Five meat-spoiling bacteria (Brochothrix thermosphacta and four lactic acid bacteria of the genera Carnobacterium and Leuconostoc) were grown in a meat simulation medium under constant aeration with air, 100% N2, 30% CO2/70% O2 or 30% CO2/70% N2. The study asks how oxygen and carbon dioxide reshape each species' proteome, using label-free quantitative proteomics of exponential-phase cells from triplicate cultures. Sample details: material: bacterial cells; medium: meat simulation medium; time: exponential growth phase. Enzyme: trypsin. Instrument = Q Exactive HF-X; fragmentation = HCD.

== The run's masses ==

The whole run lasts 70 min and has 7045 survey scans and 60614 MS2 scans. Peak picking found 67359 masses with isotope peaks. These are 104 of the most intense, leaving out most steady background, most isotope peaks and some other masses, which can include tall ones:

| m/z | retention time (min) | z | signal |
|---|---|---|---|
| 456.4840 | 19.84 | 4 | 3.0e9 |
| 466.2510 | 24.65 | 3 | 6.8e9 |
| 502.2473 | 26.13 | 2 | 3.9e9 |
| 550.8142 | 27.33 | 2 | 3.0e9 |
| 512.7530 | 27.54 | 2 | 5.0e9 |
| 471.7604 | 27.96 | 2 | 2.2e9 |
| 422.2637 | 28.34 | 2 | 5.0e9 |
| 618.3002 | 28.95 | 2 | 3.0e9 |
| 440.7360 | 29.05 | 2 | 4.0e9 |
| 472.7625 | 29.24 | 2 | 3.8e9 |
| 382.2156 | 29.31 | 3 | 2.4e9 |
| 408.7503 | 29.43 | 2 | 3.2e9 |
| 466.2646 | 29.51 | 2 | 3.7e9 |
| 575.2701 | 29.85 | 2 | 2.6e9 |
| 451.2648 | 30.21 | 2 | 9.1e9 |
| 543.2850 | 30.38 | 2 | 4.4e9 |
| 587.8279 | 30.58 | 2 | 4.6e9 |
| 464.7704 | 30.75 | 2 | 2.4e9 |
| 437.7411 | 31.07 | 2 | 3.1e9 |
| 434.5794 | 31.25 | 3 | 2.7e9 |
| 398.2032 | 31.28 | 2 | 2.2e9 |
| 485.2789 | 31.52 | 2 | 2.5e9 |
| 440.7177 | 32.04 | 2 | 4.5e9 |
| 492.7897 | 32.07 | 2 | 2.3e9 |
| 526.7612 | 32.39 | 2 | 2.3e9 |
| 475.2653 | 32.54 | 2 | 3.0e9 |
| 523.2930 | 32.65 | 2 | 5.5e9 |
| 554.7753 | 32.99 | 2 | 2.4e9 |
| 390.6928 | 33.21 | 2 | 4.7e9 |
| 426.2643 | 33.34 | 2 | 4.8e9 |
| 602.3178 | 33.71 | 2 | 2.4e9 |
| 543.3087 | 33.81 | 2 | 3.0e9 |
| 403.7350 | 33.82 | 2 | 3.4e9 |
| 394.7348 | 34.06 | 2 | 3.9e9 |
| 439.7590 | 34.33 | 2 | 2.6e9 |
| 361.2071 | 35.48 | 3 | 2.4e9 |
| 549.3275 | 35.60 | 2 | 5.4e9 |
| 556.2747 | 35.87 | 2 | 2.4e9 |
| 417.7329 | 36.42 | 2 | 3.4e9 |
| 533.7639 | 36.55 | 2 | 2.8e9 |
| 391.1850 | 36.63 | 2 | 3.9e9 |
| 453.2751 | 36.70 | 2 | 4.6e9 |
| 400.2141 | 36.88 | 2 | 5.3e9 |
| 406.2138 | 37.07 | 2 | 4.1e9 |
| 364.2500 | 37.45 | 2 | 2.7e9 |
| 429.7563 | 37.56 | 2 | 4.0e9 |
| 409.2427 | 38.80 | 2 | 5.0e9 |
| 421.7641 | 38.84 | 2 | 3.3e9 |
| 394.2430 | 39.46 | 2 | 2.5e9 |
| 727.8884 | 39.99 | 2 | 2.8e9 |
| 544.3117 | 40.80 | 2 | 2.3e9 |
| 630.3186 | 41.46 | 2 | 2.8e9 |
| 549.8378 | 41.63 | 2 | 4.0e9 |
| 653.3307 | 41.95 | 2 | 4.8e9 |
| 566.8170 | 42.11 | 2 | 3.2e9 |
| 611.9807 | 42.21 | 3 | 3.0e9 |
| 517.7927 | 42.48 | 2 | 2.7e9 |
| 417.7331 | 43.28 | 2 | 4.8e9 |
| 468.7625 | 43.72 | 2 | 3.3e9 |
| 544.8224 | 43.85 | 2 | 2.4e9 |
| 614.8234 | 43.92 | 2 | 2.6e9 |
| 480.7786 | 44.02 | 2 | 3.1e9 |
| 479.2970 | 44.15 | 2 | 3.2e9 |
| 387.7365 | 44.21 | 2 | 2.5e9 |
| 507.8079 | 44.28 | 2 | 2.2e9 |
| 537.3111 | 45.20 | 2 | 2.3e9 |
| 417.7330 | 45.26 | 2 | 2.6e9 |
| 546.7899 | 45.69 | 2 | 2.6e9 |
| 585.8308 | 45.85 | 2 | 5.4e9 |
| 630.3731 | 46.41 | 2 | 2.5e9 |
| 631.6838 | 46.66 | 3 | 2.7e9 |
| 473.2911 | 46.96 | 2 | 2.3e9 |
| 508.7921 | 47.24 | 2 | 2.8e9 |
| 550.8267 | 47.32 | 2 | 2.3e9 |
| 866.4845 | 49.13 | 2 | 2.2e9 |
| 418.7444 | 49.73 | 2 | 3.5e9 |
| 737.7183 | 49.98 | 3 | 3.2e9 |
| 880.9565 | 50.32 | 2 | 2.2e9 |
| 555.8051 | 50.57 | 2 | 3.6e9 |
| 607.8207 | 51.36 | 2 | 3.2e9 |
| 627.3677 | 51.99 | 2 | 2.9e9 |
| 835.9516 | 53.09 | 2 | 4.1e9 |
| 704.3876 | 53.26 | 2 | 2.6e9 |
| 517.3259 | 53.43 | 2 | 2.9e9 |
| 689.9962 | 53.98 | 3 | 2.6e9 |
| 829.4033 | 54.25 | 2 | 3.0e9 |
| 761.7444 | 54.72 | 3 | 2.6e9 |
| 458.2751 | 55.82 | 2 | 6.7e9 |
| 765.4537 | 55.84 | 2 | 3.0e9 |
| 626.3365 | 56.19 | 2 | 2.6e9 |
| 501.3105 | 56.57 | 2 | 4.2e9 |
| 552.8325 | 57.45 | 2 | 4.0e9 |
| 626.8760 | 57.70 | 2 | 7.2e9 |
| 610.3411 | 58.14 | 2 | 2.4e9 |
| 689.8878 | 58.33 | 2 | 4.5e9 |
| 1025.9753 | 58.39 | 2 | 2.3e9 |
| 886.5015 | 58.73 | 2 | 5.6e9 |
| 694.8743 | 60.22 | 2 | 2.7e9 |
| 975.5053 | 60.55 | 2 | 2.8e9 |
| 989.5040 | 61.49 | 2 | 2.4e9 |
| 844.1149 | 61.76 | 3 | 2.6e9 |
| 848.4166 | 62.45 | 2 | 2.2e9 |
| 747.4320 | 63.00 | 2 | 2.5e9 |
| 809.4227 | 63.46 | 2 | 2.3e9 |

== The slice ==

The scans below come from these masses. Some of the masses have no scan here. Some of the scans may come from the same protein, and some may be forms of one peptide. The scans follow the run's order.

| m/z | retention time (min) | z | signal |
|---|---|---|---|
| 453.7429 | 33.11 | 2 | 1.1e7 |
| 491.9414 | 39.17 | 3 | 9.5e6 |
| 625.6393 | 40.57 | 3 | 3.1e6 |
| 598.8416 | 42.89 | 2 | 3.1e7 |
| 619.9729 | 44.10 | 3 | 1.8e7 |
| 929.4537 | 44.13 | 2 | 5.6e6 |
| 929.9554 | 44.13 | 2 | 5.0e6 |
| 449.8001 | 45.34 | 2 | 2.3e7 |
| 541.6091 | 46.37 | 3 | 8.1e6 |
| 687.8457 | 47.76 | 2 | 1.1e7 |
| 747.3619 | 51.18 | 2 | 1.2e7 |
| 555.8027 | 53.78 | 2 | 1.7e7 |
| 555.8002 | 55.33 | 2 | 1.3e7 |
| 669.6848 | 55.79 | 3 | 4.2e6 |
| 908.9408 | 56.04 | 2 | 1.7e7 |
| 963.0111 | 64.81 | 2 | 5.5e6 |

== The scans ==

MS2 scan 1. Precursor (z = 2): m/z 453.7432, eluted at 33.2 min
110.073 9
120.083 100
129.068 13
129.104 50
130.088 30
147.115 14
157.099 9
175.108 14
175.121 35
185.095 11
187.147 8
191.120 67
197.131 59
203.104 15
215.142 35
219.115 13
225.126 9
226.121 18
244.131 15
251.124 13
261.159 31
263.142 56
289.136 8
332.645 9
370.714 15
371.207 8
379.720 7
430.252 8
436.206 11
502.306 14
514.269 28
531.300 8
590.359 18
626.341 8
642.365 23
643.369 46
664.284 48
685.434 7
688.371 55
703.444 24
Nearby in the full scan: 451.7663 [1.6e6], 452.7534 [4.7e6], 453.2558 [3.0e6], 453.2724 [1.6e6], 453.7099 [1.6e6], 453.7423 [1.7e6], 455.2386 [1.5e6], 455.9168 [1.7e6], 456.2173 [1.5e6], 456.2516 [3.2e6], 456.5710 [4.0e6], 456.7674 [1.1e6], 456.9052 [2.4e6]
What each peak is: nothing assigned
Peptide: not identified

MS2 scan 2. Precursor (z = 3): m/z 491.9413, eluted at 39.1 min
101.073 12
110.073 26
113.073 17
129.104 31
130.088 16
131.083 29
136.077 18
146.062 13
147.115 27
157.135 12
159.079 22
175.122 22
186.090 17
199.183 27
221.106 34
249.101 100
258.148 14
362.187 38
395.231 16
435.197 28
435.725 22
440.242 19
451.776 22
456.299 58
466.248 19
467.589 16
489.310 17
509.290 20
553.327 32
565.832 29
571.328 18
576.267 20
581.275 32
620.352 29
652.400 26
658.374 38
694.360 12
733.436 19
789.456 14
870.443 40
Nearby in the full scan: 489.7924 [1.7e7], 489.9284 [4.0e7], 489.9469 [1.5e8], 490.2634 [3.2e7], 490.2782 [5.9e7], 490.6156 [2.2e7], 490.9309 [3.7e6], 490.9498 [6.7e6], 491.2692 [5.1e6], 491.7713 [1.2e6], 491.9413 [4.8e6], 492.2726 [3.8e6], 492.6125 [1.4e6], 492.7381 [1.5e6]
What each peak is: 175.122 -> y1 | 440.242 -> y3 | 553.327 -> y4 | 652.400 -> y5 | 789.456 -> y6 | 395.231 -> y6^2+ | 451.776 -> y7^2+ | 509.290 -> y8^2+ | 565.832 -> y9^2+ | 658.374 -> y11^2+ | 159.079 -> b2 | 131.083 -> a2 | 101.073 -> Imm-Q | 110.073 -> Imm-H
Peptide: GTGQLDLHVLHQR
Certainty: confident, 99%

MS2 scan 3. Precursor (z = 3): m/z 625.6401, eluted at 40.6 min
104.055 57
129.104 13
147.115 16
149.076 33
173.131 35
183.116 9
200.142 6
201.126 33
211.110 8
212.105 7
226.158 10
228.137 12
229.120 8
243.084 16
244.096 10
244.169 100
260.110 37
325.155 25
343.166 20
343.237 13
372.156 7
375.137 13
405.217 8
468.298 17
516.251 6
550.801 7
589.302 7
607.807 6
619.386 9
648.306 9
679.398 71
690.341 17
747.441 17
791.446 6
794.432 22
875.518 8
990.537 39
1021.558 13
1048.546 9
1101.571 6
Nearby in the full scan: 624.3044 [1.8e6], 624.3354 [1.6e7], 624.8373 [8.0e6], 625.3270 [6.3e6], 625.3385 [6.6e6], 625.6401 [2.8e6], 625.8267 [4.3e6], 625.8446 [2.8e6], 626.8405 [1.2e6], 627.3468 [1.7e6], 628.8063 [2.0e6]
What each peak is: 589.302 -> y5 | 690.341 -> y6 | 104.055 -> Imm-M
Peptide: DNHM[Oxidation]QTVQTITGDELR selected as M+1
Certainty: possible, 50%

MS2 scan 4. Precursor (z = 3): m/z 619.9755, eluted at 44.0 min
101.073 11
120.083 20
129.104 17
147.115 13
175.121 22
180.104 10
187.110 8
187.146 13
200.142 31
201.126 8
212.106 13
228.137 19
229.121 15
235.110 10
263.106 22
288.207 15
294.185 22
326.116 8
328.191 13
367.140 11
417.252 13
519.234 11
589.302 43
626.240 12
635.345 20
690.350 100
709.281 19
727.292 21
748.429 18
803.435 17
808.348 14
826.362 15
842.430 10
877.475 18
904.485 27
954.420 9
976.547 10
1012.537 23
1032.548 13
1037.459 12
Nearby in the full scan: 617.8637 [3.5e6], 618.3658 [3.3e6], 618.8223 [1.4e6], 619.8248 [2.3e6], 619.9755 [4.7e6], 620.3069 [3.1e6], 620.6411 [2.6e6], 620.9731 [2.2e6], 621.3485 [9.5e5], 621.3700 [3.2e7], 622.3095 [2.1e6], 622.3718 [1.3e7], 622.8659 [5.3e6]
What each peak is: 175.121 -> y1 | 288.207 -> y2 | 417.252 -> y3 | 589.302 -> y5 | 690.350 -> y6 | 803.435 -> y7 | 904.485 -> y8 | 1032.548 -> y9 | 367.140 -> b3 | 626.240 -> b5 | 727.292 -> b6 | 826.362 -> b7 | 954.420 -> b8 | 709.281 -> b6-H2O | 808.348 -> b7-H2O | 1037.459 -> b9-H2O | 519.234 -> b9-H2O^2+ | 200.142 -> int(VQ-CO) | 201.126 -> int(TV) | 228.137 -> int(VQ) | 101.073 -> Imm-Q
Peptide: DNHMQTVQTITGDELR
Certainty: probable, 90%

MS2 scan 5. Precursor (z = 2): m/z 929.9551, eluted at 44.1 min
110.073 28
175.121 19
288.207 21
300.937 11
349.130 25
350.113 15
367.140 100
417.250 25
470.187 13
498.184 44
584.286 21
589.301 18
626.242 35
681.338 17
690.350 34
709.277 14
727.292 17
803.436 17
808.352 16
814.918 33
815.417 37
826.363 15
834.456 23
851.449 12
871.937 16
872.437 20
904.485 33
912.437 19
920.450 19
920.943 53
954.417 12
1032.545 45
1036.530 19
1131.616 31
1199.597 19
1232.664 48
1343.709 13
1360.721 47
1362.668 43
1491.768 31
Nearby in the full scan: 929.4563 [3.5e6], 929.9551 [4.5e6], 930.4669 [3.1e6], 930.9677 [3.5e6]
What each peak is: 175.121 -> y1 | 288.207 -> y2 | 417.250 -> y3 | 589.301 -> y5 | 690.350 -> y6 | 803.436 -> y7 | 904.485 -> y8 | 1032.545 -> y9 | 1131.616 -> y10 | 1232.664 -> y11 | 1360.721 -> y12 | 1491.768 -> y13 | 814.918 -> y14^2+ | 871.937 -> y15^2+ | 367.140 -> b3 | 498.184 -> b4 | 626.242 -> b5 | 727.292 -> b6 | 826.363 -> b7 | 954.417 -> b8 | 1343.709 -> y12-NH3 | 349.130 -> b3-H2O | 350.113 -> b3-NH3 | 709.277 -> b6-H2O | 808.352 -> b7-H2O | 470.187 -> a4 | 920.450 -> precursor-H2O^2+ | 920.943 -> precursor-NH3^2+ | 110.073 -> Imm-H | 815.417 -> y14^2+ 13C | 872.437 -> y15^2+ 13C
Peptide: DNHMQTVQTITGDELR selected as M+1
Certainty: confident, 99%

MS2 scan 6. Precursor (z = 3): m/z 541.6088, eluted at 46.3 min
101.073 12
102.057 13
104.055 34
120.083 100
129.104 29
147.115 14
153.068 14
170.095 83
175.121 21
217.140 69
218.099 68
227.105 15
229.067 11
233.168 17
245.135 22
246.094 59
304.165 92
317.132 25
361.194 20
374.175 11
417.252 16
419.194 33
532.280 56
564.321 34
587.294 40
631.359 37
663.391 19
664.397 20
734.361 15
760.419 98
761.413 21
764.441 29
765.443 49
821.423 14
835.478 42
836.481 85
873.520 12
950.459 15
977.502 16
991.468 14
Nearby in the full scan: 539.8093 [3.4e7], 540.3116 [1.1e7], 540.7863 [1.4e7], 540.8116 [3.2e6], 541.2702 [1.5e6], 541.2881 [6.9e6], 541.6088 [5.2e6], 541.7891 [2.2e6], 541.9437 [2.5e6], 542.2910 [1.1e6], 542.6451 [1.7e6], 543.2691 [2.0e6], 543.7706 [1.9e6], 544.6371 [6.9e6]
What each peak is: 175.121 -> y1 | 304.165 -> y2 | 419.194 -> y3 | 532.280 -> y4 | 361.194 -> b3 | 587.294 -> b5 | 734.361 -> b6 | 991.468 -> b8 | 374.175 -> int(PEF) | 101.073 -> Imm-Q | 102.057 -> Imm-E | 104.055 -> Imm-M | 120.083 -> Imm-F
Peptide: KMTPEFQEVLDER selected as M+1
Certainty: confident, 99%

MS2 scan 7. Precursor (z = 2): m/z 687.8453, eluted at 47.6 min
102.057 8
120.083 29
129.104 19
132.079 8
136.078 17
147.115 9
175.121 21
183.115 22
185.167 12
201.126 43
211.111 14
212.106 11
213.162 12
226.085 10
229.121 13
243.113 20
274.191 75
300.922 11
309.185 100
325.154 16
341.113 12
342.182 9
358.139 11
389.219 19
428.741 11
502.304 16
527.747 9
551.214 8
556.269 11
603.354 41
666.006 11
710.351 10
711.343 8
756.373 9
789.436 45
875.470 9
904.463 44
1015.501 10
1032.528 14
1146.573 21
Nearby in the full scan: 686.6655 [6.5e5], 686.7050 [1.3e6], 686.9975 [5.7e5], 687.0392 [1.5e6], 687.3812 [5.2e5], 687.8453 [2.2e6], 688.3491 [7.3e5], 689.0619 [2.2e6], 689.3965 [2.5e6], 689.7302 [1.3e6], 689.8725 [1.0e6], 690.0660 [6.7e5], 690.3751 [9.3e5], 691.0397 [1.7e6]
What each peak is: 175.121 -> y1 | 274.191 -> y2 | 389.219 -> y3 | 502.304 -> y4 | 603.354 -> y5 | 789.436 -> y6 | 904.463 -> y7 | 1032.528 -> y8 | 1146.573 -> y9 | 229.121 -> b2 | 1015.501 -> y8-NH3 | 211.111 -> b2-H2O | 325.154 -> b3-H2O | 102.057 -> a1 | 201.126 -> a2 | 243.113 -> int(NQ) | 342.182 -> int(VNQ) | 358.139 -> int(NQD)
Peptide: EVNQDWTLDVR
Certainty: confident, 99%

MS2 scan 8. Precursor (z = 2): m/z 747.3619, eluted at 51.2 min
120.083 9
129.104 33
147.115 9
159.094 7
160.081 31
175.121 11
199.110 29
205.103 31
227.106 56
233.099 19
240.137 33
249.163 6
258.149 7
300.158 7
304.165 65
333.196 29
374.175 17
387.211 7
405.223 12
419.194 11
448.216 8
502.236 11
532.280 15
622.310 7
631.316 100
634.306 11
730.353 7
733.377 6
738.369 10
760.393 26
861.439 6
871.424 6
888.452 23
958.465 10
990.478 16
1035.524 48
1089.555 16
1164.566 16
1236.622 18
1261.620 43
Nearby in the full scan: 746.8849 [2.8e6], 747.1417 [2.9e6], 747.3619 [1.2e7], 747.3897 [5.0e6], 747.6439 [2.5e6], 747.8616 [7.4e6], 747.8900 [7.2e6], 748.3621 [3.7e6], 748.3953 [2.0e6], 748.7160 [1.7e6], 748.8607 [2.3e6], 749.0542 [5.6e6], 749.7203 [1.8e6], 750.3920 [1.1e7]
What each peak is: 175.121 -> y1 | 304.165 -> y2 | 419.194 -> y3 | 532.280 -> y4 | 760.393 -> y6 | 888.452 -> y7 | 1035.524 -> y8 | 1164.566 -> y9 | 1261.620 -> y10 | 631.316 -> y10^2+ | 233.099 -> b2 | 871.424 -> y7-NH3 | 622.310 -> y10-H2O^2+ | 205.103 -> a2 | 199.110 -> int(TP) | 227.106 -> int(PE) | 374.175 -> int(PEF) | 502.236 -> int(PEFQ) | 730.353 -> int(PEFQEV) | 120.083 -> Imm-F
Peptide: MTPEFQEVLDER
Certainty: confident, 99%

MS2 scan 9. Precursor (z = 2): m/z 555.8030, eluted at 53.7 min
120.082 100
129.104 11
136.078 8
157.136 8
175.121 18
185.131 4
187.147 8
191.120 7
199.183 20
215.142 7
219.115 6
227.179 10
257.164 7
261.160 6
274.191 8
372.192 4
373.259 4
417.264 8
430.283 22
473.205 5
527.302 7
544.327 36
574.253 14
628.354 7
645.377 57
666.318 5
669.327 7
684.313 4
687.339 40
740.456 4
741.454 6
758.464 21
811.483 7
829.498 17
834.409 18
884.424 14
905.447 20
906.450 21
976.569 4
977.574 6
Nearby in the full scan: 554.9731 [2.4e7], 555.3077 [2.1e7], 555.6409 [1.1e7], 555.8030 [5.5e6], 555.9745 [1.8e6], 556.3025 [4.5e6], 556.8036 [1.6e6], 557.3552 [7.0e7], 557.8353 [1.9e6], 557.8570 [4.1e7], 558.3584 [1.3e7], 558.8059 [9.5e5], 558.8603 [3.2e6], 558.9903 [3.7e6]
What each peak is: 261.160 -> y2 | 666.318 -> y5 | 884.424 -> y7 | 227.179 -> b2 | 129.104 -> y1-H2O | 372.192 -> y3-H2O | 199.183 -> a2 | 120.082 -> Imm-F
Peptide: LLAFFEENK
Certainty: probable, 90%

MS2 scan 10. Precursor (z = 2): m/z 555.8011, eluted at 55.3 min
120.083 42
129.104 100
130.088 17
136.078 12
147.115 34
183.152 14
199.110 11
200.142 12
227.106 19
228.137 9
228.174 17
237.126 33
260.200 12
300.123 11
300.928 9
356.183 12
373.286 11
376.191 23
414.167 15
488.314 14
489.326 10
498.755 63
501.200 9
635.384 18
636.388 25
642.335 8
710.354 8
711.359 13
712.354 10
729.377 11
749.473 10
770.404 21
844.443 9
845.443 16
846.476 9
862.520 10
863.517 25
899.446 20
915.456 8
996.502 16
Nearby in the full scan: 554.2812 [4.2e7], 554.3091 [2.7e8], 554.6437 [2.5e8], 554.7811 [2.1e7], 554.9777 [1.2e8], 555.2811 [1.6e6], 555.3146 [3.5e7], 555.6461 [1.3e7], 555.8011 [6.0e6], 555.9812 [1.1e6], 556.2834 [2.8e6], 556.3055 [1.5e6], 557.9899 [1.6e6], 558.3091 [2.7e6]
What each peak is: 147.115 -> y1 | 770.404 -> y6 | 899.446 -> y7 | 996.502 -> y8 | 498.755 -> y8^2+ | 129.104 -> y1-H2O | 130.088 -> y1-NH3 | 183.152 -> a2 | 120.083 -> Imm-F
Peptide: IPEMITFMK selected as M+1
Certainty: confident, 99%

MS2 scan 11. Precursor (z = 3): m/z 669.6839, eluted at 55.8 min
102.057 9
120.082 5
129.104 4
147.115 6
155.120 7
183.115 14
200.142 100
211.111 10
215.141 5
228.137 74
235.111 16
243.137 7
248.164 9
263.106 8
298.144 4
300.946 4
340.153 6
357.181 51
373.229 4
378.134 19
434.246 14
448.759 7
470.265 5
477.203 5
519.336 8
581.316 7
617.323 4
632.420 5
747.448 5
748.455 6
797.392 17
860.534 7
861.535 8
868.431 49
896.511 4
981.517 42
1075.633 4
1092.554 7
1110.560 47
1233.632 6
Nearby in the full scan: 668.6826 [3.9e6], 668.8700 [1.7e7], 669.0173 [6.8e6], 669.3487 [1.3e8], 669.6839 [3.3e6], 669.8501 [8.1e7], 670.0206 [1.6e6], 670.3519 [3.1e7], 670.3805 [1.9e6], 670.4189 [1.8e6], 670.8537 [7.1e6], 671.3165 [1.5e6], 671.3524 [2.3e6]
What each peak is: nothing assigned
Peptide: none found

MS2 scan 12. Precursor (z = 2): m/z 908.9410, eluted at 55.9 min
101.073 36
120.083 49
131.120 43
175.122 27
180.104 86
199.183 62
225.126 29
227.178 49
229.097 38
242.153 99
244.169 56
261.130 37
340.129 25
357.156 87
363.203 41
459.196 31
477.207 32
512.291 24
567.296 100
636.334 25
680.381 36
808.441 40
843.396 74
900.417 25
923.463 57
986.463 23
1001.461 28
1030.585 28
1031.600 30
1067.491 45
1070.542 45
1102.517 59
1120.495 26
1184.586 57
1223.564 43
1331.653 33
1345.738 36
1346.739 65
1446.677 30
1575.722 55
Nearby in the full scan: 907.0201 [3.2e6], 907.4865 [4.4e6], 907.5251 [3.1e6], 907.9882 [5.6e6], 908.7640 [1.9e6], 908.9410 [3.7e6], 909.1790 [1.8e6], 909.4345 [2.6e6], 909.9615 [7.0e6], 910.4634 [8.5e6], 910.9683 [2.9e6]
What each peak is: 175.122 -> y1 | 363.203 -> y3 | 567.296 -> y5 | 680.381 -> y6 | 808.441 -> y7 | 923.463 -> y8 | 1070.542 -> y9 | 1184.586 -> y10 | 1331.653 -> y11 | 1446.677 -> y12 | 1575.722 -> y13 | 242.153 -> b2 | 843.396 -> y14-H2O^2+ | 225.126 -> b2-NH3 | 101.073 -> Imm-Q | 120.083 -> Imm-F
Peptide: IQEDFNFDQIGFSTR
Certainty: confident, 99%

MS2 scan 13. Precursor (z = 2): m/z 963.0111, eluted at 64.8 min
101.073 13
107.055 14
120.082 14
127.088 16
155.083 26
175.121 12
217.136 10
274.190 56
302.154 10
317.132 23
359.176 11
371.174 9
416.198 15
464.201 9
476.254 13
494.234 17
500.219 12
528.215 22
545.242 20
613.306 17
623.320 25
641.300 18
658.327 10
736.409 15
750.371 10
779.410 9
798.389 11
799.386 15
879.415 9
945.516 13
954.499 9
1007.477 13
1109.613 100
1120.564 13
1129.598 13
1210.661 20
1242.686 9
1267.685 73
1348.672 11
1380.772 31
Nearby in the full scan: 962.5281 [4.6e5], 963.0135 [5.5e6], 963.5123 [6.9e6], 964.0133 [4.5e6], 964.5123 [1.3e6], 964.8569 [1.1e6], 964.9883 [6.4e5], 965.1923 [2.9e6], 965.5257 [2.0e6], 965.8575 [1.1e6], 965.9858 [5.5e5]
What each peak is: 175.121 -> y1 | 274.190 -> y2 | 476.254 -> y4 | 623.320 -> y5 | 736.409 -> y6 | 1109.613 -> y9 | 1210.661 -> y10 | 1267.685 -> y11 | 1380.772 -> y12 | 155.083 -> b2 | 302.154 -> b3 | 416.198 -> b4 | 545.242 -> b5 | 658.327 -> b6 | 528.215 -> b5-NH3 | 641.300 -> b6-NH3 | 798.389 -> b8-H2O | 127.088 -> a2 | 954.499 -> precursor-NH3^2+ | 359.176 -> int(PFN) | 120.082 -> Imm-F
Peptide: GPFNELGTPYLLFSDVR
Certainty: confident, 99%

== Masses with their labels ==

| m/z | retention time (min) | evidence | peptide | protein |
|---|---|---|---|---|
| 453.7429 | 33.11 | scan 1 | unlabelled | - |
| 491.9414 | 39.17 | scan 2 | GTGQLDLHVLHQR | asp2 |
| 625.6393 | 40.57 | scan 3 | DNHM[Oxidation]QTVQTITGDELR selected as M+1 (uncertain) | asp2, if the peptide is right |
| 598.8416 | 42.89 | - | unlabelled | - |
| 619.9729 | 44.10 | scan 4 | DNHMQTVQTITGDELR | asp2 |
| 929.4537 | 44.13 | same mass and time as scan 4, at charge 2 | DNHMQTVQTITGDELR | asp2 |
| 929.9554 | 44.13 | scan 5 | DNHMQTVQTITGDELR selected as M+1 | asp2 |
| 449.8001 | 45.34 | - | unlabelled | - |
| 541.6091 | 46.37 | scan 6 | KMTPEFQEVLDER selected as M+1 | asp2 |
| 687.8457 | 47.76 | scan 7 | EVNQDWTLDVR | asp2 |
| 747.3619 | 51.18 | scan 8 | MTPEFQEVLDER | asp2 |
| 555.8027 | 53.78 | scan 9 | LLAFFEENK | asp2 |
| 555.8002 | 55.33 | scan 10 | IPEMITFMK selected as M+1 | asp2 |
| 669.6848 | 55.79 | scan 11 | unlabelled | - |
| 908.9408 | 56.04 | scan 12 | IQEDFNFDQIGFSTR | asp2 |
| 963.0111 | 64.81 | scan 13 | GPFNELGTPYLLFSDVR | asp2 |

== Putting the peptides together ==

- Scans 2, 4, 5, 6, 7, 8, 9, 10, 12 and 13: 9 peptides of Accessory Sec system protein Asp2 (asp2, A0A9Q3SV09). These scans cover residues 81-93, 110-124, 200-215, 237-249, 304-320, 400-410, 461-469 and 485-493 of its 508 residues. Scan 3 may belong here too.